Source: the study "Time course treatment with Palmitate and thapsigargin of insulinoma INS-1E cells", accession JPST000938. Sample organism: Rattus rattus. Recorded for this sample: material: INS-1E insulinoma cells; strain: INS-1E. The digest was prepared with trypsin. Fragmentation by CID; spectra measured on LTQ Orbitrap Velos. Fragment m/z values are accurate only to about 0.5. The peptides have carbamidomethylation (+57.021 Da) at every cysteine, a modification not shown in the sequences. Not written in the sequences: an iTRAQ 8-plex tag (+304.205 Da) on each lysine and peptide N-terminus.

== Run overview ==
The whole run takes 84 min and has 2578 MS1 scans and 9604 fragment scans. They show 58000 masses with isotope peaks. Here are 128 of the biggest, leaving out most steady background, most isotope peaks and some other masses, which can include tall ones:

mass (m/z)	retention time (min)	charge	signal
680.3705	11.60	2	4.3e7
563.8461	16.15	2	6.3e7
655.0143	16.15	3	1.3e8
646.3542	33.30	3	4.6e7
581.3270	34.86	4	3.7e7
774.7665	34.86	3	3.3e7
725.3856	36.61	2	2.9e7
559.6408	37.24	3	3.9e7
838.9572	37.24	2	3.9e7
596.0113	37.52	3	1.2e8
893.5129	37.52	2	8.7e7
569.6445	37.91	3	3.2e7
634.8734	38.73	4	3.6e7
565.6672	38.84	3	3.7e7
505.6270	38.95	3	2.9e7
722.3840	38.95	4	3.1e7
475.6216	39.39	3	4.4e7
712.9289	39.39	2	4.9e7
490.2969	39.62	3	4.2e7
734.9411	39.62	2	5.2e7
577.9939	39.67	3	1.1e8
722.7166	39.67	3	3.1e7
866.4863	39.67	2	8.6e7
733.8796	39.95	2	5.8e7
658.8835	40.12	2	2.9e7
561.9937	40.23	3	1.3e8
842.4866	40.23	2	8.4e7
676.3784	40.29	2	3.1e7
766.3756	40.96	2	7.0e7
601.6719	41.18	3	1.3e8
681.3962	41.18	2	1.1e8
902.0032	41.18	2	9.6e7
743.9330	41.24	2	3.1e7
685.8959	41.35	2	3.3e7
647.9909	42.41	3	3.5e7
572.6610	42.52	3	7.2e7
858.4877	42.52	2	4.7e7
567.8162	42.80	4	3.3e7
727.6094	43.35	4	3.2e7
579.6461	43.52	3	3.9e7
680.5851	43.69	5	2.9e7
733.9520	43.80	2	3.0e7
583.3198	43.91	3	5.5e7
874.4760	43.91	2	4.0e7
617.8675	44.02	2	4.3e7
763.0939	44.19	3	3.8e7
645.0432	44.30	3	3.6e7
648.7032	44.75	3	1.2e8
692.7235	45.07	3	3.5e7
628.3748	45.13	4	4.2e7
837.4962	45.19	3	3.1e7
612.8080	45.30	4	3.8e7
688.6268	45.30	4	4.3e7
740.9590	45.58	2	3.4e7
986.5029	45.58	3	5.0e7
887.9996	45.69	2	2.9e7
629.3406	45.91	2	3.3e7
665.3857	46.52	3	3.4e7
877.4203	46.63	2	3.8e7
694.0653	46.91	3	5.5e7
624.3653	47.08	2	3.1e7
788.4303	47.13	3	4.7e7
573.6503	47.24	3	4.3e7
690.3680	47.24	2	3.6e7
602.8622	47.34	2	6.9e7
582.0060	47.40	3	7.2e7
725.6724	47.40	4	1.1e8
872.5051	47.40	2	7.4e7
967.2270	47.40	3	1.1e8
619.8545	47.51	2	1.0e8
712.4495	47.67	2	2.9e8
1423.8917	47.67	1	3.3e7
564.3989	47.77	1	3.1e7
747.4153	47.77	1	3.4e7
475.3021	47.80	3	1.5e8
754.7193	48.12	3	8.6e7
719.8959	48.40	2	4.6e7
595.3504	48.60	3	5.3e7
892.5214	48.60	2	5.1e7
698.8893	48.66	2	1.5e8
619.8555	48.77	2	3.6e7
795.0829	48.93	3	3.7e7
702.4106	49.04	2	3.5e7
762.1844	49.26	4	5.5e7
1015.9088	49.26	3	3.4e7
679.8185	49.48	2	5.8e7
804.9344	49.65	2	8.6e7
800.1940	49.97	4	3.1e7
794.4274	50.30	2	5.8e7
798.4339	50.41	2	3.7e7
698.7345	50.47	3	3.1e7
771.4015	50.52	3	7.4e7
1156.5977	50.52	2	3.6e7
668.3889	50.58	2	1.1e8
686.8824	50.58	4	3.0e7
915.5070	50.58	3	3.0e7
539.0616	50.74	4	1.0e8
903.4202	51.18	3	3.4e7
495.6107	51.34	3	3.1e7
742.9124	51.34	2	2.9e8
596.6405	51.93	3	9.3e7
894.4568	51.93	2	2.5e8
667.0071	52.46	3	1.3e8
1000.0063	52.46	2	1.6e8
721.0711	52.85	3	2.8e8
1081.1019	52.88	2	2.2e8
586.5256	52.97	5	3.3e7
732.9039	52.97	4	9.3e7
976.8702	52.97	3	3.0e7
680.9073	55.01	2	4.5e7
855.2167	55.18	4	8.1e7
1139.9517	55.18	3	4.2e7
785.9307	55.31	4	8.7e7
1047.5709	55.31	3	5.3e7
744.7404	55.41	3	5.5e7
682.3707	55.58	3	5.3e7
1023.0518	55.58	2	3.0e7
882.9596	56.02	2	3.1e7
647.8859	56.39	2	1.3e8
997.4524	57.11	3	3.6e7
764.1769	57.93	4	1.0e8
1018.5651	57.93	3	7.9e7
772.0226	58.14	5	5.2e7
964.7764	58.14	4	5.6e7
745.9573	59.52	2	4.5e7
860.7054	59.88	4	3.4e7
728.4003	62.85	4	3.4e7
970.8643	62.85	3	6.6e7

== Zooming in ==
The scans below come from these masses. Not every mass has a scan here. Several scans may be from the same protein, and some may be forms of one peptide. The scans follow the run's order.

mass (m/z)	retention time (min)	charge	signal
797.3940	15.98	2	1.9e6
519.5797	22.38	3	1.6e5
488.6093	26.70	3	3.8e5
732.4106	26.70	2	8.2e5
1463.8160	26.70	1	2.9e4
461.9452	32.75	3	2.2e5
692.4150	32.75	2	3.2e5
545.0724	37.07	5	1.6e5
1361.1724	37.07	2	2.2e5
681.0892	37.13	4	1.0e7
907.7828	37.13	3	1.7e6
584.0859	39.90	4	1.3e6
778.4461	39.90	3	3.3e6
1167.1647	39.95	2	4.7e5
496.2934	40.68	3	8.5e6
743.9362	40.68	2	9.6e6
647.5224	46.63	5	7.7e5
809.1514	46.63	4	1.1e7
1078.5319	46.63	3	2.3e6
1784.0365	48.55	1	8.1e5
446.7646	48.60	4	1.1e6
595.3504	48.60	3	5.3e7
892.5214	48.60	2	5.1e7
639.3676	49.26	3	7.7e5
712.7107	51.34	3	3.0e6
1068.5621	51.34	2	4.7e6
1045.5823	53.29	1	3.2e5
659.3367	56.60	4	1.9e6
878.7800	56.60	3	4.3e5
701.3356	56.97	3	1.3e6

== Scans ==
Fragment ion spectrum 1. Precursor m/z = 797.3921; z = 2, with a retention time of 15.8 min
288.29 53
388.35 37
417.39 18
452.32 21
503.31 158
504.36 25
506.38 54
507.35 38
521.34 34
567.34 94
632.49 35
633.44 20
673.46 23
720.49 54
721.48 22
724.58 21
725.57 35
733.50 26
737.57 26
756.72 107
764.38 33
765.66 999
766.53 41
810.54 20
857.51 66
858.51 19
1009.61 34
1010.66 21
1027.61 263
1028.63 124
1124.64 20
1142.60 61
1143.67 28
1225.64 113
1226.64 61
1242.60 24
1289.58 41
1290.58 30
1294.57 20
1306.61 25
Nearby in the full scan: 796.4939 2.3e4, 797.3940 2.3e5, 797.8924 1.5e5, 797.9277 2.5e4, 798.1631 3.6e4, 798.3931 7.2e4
First choice: M(ox)DGLHSSEELR
Certainty: 99%
Assignments:
  288.29 y2
  417.39 y3
  720.49 y6
  857.51 y7
  1027.61 y9
  1142.60 y10
  452.32 b1
  567.34 b2
  737.57 b4
  1306.61 b9
  1009.61 y9-H2O
  1124.64 y10-H2O
  721.48 y6 13C
  858.51 y7 13C
  1028.63 y9 13C
  1143.67 y10 13C

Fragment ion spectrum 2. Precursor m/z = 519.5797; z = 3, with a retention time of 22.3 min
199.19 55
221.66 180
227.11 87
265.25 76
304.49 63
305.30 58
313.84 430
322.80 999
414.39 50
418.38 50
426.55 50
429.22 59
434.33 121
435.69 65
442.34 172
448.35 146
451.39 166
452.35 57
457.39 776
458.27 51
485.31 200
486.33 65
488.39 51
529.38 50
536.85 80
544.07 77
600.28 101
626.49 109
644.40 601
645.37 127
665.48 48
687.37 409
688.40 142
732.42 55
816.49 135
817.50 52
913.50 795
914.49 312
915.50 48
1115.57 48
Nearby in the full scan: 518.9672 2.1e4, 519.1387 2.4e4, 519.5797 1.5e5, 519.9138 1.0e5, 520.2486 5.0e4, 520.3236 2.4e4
First choice: HSDPESDFYR
Certainty: 99%
Assignments:
  485.31 y3
  600.28 y4
  687.37 y5
  816.49 y6
  913.50 y7
  457.39 y7 2+
  1115.57 y9
  442.34 b1
  221.66 b1 2+
  529.38 b2
  265.25 b2 2+
  644.40 b3
  322.80 b3 2+
  435.69 b5 2+
  536.85 b7 2+
  448.35 y7-H2O 2+
  626.49 b3-H2O
  414.39 a1
  486.33 y3 13C
  645.37 b3 13C
  688.40 y5 13C
  817.50 y6 13C
  914.49 y7 13C

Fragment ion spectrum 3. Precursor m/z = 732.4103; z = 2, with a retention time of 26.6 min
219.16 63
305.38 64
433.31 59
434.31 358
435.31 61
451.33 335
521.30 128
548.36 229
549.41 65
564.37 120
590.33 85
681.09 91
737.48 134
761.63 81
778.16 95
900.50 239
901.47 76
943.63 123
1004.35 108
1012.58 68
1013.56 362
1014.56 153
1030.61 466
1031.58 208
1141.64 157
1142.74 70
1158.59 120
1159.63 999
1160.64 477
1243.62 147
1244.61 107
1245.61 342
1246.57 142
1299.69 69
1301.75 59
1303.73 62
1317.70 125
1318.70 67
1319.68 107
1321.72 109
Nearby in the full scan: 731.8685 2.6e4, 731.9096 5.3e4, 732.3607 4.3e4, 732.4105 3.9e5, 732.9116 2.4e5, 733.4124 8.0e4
First choice: ESSEYLK
Certainty: 98%
Assignments:
  451.33 y1
  564.37 y2
  943.63 y5
  1030.61 y6
  434.31 b1
  521.30 b2
  737.48 b4
  900.50 b5
  1013.56 b6
  433.31 y1-H2O
  1012.58 y6-H2O
  590.33 b3-H2O
  435.31 b1 13C
  901.47 b5 13C
  1014.56 b6 13C
  1031.58 y6 13C

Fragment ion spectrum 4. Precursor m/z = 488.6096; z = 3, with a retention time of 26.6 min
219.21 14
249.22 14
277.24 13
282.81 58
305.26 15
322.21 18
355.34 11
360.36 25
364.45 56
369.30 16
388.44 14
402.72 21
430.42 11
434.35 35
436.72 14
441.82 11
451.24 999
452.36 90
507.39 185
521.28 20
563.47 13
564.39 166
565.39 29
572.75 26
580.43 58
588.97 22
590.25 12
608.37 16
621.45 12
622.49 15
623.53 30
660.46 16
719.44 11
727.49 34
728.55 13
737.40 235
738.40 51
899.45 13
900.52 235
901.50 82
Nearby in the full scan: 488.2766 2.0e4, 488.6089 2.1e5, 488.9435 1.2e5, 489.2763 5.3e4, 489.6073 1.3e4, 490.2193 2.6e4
The same neutral mass as scan 3, at another charge and at about the same time. Recurring here: that scan's b4, b5 and y2.
First choice: ESSEYLK
Certainty: 99%
Assignments:
  564.39 y2
  282.81 y2 2+
  727.49 y3
  364.45 y3 2+
  737.40 b4
  900.52 b5
  507.39 b6 2+
  360.36 b4-H2O 2+
  580.43 a3
  565.39 y2 13C
  728.55 y3 13C
  738.40 b4 13C
  901.50 b5 13C

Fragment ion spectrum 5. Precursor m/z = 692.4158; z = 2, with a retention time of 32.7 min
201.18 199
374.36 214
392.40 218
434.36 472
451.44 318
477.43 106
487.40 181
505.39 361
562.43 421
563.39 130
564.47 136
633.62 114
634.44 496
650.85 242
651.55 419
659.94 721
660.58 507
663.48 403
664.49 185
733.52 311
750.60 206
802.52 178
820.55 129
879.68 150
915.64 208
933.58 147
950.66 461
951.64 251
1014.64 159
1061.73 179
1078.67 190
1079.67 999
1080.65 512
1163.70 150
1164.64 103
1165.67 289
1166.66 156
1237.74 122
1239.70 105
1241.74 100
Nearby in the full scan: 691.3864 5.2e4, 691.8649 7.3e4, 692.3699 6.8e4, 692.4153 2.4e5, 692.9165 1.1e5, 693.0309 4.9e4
First choice: EAEVSLK
Certainty: 95%
Assignments:
  451.44 y1
  564.47 y2
  651.55 y3
  750.60 y4
  879.68 y5
  950.66 y6
  434.36 b1
  505.39 b2
  634.44 b3
  733.52 b4
  820.55 b5
  933.58 b6
  487.40 b2-H2O
  802.52 b5-H2O
  915.64 b6-H2O
  477.43 a2
  951.64 y6 13C

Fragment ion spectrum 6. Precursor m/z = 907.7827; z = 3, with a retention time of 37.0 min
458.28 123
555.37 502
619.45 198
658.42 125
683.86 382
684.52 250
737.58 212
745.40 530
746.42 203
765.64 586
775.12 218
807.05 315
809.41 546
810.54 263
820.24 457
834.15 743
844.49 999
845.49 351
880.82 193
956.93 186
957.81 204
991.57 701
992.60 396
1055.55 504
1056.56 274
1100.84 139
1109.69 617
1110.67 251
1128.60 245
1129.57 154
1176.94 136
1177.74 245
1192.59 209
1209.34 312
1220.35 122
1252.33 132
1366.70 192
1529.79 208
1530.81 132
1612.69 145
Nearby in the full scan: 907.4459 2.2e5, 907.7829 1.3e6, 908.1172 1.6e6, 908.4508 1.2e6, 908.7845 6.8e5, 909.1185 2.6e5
First choice: KGEADGAEYHFVSAEEM(ox)AR
Certainty: 90%
Assignments:
  809.41 y7
  1055.55 y9
  1192.59 y10
  1612.69 y14
  807.05 y14 2+
  737.58 b1
  1109.69 b5
  555.37 b5 2+
  619.45 b7 2+
  1366.70 b8
  683.86 b8 2+
  1529.79 b9
  765.64 b9 2+
  834.15 b10 2+
  956.93 b12 2+
  1100.84 b15 2+
  991.57 b13-H2O 2+
  810.54 y7 13C
  1056.56 y9 13C
  1110.67 b5 13C
  1530.81 b9 13C

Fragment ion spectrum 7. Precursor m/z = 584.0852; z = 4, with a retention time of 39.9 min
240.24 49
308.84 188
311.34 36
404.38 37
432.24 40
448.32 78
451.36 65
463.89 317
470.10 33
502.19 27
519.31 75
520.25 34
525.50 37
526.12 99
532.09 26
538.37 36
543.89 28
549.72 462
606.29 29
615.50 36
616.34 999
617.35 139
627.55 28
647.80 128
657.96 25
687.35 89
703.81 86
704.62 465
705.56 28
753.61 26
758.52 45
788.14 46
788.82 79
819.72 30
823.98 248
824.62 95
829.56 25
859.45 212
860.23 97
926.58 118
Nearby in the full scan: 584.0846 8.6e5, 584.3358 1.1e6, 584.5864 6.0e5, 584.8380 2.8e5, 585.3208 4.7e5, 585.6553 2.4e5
First choice: VIKTDELPAAAPADSAR
Certainty: 99%
Assignments:
  448.32 y4
  519.31 y5
  616.34 y6
  308.84 y6 2+
  687.35 y7
  758.52 y8
  829.56 y9
  926.58 y10
  463.89 y10 2+
  404.38 b1
  526.12 b4 2+
  647.80 b6 2+
  704.62 b7 2+
  823.98 b10 2+
  859.45 b11 2+
  520.25 y5 13C
  617.35 y6 13C

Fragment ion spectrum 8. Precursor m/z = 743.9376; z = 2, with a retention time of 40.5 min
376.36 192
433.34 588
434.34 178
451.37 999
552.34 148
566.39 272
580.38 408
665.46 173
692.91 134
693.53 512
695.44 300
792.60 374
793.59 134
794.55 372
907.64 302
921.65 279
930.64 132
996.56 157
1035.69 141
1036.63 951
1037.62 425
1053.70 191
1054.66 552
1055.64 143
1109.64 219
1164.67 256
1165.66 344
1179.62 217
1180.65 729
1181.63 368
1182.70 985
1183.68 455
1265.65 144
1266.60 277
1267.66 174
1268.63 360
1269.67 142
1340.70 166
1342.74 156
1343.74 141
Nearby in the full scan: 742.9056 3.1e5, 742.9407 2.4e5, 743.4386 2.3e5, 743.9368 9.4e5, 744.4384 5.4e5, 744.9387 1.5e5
First choice: QFLVEDK
Certainty: 99%
Assignments:
  451.37 y1
  566.39 y2
  695.44 y3
  794.55 y4
  907.64 y5
  1054.66 y6
  433.34 b1
  580.38 b2
  693.53 b3
  792.60 b4
  921.65 b5
  1036.63 b6
  552.34 a2
  665.46 a3
  793.59 b4 13C
  1037.62 b6 13C
  1055.64 y6 13C

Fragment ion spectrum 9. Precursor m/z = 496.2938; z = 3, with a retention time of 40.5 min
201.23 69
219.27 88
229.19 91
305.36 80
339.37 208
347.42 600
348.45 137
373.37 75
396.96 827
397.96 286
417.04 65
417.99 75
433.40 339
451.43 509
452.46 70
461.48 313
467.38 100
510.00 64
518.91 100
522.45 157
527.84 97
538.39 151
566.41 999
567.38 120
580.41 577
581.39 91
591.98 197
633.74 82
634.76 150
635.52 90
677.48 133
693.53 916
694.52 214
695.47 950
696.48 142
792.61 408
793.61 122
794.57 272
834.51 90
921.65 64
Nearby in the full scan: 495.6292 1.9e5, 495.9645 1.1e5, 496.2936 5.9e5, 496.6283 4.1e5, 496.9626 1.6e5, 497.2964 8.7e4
The same neutral mass as scan 8, at another charge and at about the same time. Shared peaks include that scan's b2, b3, b4, b5, y1, y2, y3 and y4.
First choice: QFLVEDK
Certainty: 99%
Assignments:
  451.43 y1
  566.41 y2
  695.47 y3
  794.57 y4
  527.84 y6 2+
  433.40 b1
  580.41 b2
  693.53 b3
  347.42 b3 2+
  792.61 b4
  396.96 b4 2+
  921.65 b5
  461.48 b5 2+
  677.48 y3-H2O
  510.00 b6-H2O 2+
  518.91 b6 2+ or y6-H2O 2+
  567.38 y2 13C
  581.39 b2 13C
  694.52 b3 13C
  696.48 y3 13C
  793.61 b4 13C

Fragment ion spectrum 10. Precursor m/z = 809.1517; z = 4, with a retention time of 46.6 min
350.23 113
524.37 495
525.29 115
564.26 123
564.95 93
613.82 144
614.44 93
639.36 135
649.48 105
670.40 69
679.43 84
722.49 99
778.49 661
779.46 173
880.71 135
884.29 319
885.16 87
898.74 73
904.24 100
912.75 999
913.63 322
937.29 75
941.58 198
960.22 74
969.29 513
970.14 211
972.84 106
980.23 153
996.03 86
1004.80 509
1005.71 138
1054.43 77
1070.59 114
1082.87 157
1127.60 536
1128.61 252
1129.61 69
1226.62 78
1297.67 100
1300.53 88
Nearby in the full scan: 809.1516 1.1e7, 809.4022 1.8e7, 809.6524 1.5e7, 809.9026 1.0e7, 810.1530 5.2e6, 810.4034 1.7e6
First choice: TTDGVYEGVAIGGDRYPGSTFM(ox)DHVLR
Certainty: 98%
Assignments:
  524.37 y4
  639.36 y5
  884.29 y15 2+
  912.75 y16 2+
  969.29 y17 2+
  1004.80 y18 2+
  670.40 y18 3+
  1054.43 y19 2+
  1082.87 y20 2+
  679.43 b4
  778.49 b5
  941.58 b6
  1070.59 b7
  1127.60 b8
  1226.62 b9
  613.82 b9 2+
  1297.67 b10
  649.48 b10 2+
  898.74 b15 2+
  980.23 b16 2+
  960.22 y17-H2O 2+
  525.29 y4 13C
  779.46 b5 13C
  1128.61 b8 13C

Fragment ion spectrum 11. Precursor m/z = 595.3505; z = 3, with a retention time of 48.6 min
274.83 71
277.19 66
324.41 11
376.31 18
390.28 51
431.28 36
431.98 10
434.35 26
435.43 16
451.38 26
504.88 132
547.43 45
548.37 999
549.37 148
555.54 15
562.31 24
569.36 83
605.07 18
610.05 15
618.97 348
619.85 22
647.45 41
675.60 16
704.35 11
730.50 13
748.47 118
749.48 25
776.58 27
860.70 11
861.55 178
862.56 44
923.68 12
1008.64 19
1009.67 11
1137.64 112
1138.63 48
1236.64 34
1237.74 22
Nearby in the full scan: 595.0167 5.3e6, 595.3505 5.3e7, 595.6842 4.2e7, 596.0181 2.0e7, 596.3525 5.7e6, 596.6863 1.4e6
First choice: EQSVLFEVPK
Certainty: 99%
Assignments:
  451.38 y1
  548.37 y2
  274.83 y2 2+
  647.45 y3
  776.58 y4
  923.68 y5
  562.31 b2
  748.47 b4
  861.55 b5
  431.28 b5 2+
  1008.64 b6
  504.88 b6 2+
  1137.64 b7
  569.36 b7 2+
  1236.64 b8
  618.97 b8 2+
  549.37 y2 13C
  749.48 b4 13C
  862.56 b5 13C
  1009.67 b6 13C
  1138.63 b7 13C
  1237.74 b8 13C

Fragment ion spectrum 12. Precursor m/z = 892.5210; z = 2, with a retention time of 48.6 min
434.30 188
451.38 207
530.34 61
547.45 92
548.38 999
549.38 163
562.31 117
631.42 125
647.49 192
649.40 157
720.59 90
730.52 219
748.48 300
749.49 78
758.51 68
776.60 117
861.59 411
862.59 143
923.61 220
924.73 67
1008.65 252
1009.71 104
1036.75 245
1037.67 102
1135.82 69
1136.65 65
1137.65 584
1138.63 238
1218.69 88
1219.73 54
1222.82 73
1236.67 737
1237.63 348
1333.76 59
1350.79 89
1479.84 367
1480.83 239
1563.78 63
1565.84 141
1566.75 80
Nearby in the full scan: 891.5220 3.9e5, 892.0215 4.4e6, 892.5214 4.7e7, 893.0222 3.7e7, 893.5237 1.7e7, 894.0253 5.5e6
The same neutral mass as scan 11, in a different charge state and at about the same time. Recurring here: scan 11's b6, b7, b8, y1, y2, y3, y4 and y5.
First choice: EQSVLFEVPK
Certainty: 99%
Assignments:
  451.38 y1
  548.38 y2
  647.49 y3
  776.60 y4
  923.61 y5
  1036.75 y6
  1135.82 y7
  1222.82 y8
  1350.79 y9
  434.30 b1
  562.31 b2
  649.40 b3
  748.48 b4
  861.59 b5
  1008.65 b6
  1137.65 b7
  1236.67 b8
  1333.76 b9
  530.34 y2-H2O
  758.51 y4-H2O
  631.42 b3-H2O
  730.52 b4-H2O
  1218.69 b8-H2O
  720.59 a4
  549.38 y2 13C
  749.49 b4 13C
  862.59 b5 13C
  924.73 y5 13C
  1009.71 b6 13C
  1037.67 y6 13C
  1138.63 b7 13C
  1237.63 b8 13C

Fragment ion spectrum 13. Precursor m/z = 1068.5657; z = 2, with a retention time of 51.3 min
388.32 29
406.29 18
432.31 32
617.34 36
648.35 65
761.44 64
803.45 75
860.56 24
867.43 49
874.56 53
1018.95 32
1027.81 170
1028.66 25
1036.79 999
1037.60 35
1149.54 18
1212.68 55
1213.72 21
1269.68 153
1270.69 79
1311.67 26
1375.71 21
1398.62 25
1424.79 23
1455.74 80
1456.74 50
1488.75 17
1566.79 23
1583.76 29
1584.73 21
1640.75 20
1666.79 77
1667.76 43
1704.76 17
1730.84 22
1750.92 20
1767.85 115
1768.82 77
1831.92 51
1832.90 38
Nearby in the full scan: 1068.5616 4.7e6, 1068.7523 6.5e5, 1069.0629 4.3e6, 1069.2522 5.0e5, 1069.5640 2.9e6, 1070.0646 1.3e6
First choice: TM(ox)QGEGPQLLLSEAVSR
Certainty: 99%
Assignments:
  432.31 y4
  648.35 y6
  761.44 y7
  874.56 y8
  1212.68 y11
  1269.68 y12
  1398.62 y13
  1455.74 y14
  1583.76 y15
  1730.84 y16
  406.29 b1
  867.43 b5
  1149.54 b8
  1375.71 b10
  1488.75 b11
  1704.76 b13
  1566.79 y15-NH3
  1213.72 y11 13C
  1270.69 y12 13C
  1456.74 y14 13C
  1584.73 y15 13C

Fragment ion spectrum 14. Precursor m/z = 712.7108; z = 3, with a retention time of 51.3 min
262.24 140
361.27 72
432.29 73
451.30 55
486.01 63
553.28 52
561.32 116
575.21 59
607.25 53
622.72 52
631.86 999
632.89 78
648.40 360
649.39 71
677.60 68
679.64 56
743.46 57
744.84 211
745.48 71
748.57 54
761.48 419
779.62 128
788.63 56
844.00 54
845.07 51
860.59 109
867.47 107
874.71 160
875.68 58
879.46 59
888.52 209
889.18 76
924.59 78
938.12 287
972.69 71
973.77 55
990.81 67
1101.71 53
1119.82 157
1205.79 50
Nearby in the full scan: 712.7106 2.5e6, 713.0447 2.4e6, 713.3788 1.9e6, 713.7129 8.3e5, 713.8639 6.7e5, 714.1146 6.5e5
Same neutral mass as scan 13, in a different charge state and at about the same time. The peaks in common include scan 13's b5, y4, y6, y7 and y8.
First choice: TM(ox)QGEGPQLLLSEAVSR
Certainty: 99%
Assignments:
  262.24 y2
  361.27 y3
  432.29 y4
  561.32 y5
  648.40 y6
  761.48 y7
  874.71 y8
  553.28 b2
  867.47 b5
  924.59 b6
  631.86 b9 2+
  744.84 b11 2+
  788.63 b12 2+
  888.52 b14 2+
  938.12 b15 2+
  743.46 y7-H2O
  779.62 b12-H2O 2+
  844.00 b13-H2O 2+
  879.46 b14-H2O 2+
  972.69 b16-H2O 2+
  649.39 y6 13C
  875.68 y8 13C

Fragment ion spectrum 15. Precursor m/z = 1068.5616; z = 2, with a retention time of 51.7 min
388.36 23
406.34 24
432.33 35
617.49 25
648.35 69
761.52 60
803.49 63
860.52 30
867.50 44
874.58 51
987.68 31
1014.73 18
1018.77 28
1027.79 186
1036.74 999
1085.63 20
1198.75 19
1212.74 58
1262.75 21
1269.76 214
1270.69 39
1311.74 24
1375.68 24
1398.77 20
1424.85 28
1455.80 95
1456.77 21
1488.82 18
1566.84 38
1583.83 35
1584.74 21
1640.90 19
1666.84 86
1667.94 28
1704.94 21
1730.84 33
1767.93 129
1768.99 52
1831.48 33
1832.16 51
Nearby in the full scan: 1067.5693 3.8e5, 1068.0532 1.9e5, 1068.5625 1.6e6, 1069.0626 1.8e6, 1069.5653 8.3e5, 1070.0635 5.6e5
The same neutral mass as scan 14, in a different charge state and at about the same time. Recurring here: scan 14's b5, y4, y6, y7 and y8.
First choice: TM(ox)QGEGPQLLLSEAVSR
Certainty: 99%
Assignments:
  432.33 y4
  648.35 y6
  761.52 y7
  874.58 y8
  987.68 y9
  1212.74 y11
  1269.76 y12
  1398.77 y13
  1455.80 y14
  1583.83 y15
  1730.84 y16
  406.34 b1
  867.50 b5
  1262.75 b9
  1375.68 b10
  1488.82 b11
  1704.94 b13
  1566.84 y15-NH3
  1270.69 y12 13C
  1456.77 y14 13C
  1584.74 y15 13C

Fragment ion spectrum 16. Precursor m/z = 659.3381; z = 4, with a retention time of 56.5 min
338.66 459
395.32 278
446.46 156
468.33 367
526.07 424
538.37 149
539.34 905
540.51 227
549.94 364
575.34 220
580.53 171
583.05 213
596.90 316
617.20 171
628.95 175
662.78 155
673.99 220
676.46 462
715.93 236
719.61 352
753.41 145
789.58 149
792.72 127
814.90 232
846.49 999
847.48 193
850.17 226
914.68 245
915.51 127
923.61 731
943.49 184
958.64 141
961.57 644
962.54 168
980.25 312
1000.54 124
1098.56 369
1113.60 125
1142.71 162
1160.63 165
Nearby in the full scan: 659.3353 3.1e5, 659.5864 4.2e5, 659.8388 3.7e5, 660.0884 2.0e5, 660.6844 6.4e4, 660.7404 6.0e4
First choice: YAHLFDLCLVHN(deam)GVDETLGR
Certainty: 95%
Assignments:
  446.46 y4
  575.34 y5
  846.49 y8
  961.57 y9
  1098.56 y10
  549.94 y10 2+
  792.72 y14 2+
  850.17 y15 2+
  980.25 y17 2+
  468.33 b1
  539.34 b2
  676.46 b3
  338.66 b3 2+
  583.05 b7 2+
  719.61 b9 2+
  943.49 y9-H2O
  395.32 b4 2+ or y7 2+
  789.58 b4 or y7
  914.68 b13-H2O 2+ or y16-H2O 2+
  923.61 y16 2+ or b13 2+
  540.51 b2 13C
  847.48 y8 13C
  962.54 y9 13C

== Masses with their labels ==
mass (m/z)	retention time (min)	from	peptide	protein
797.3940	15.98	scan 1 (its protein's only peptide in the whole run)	M(ox)DGLHSSEELR	Setd2 (rests on one peptide)
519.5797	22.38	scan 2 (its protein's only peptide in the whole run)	HSDPESDFYR	Supt7l (rests on one peptide)
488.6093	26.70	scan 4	ESSEYLK	Cluh
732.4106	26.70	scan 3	ESSEYLK	Cluh
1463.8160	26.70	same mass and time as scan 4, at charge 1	ESSEYLK	Cluh
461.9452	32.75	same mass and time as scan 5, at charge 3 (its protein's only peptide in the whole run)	EAEVSLK	Psip1 (rests on one peptide)
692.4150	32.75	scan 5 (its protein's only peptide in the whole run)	EAEVSLK	Psip1 (rests on one peptide)
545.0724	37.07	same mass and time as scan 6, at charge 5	KGEADGAEYHFVSAEEM(ox)AR	Mpp1
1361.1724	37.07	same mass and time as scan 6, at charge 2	KGEADGAEYHFVSAEEM(ox)AR	Mpp1
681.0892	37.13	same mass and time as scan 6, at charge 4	KGEADGAEYHFVSAEEM(ox)AR	Mpp1
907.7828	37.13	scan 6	KGEADGAEYHFVSAEEM(ox)AR	Mpp1
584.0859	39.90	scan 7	VIKTDELPAAAPADSAR	Cluh
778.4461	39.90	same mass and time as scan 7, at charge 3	VIKTDELPAAAPADSAR	Cluh
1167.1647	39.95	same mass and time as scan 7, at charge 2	VIKTDELPAAAPADSAR	Cluh
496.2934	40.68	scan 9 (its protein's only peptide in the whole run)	QFLVEDK	SEC24 homolog D, COPII coat complex component (A0A8I6AII2) (rests on one peptide)
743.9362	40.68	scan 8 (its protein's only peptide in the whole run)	QFLVEDK	SEC24 homolog D, COPII coat complex component (A0A8I6AII2) (rests on one peptide)
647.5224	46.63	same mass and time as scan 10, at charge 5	TTDGVYEGVAIGGDRYPGSTFM(ox)DHVLR	Acly
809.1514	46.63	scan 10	TTDGVYEGVAIGGDRYPGSTFM(ox)DHVLR	Acly
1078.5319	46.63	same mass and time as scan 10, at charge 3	TTDGVYEGVAIGGDRYPGSTFM(ox)DHVLR	Acly
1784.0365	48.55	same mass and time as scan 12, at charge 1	EQSVLFEVPK	Sytl4
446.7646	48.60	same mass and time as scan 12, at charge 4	EQSVLFEVPK	Sytl4
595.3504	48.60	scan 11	EQSVLFEVPK	Sytl4
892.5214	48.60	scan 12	EQSVLFEVPK	Sytl4
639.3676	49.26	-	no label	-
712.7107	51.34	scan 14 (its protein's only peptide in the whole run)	TM(ox)QGEGPQLLLSEAVSR	Bag6 (rests on one peptide)
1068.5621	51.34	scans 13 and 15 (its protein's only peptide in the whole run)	TM(ox)QGEGPQLLLSEAVSR	Bag6 (rests on one peptide)
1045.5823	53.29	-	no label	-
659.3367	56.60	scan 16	YAHLFDLCLVHN(deam)GVDETLGR	Mpp1
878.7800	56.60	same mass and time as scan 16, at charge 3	YAHLFDLCLVHN(deam)GVDETLGR	Mpp1
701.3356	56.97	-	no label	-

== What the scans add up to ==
- Scans 3, 4 and 7: 2 peptides of Clustered mitochondria protein homolog (Cluh, A0A0U1RRV5, Rattus norvegicus). These scans cover residues 2-18 and 1229-1235 of its 1349 residues.
- Scans 6 and 16: 2 peptides of 55 kDa erythrocyte membrane protein (Mpp1, Q6F6B2, Rattus norvegicus). These scans cover residues 324-342 and 427-446 of its 467 residues.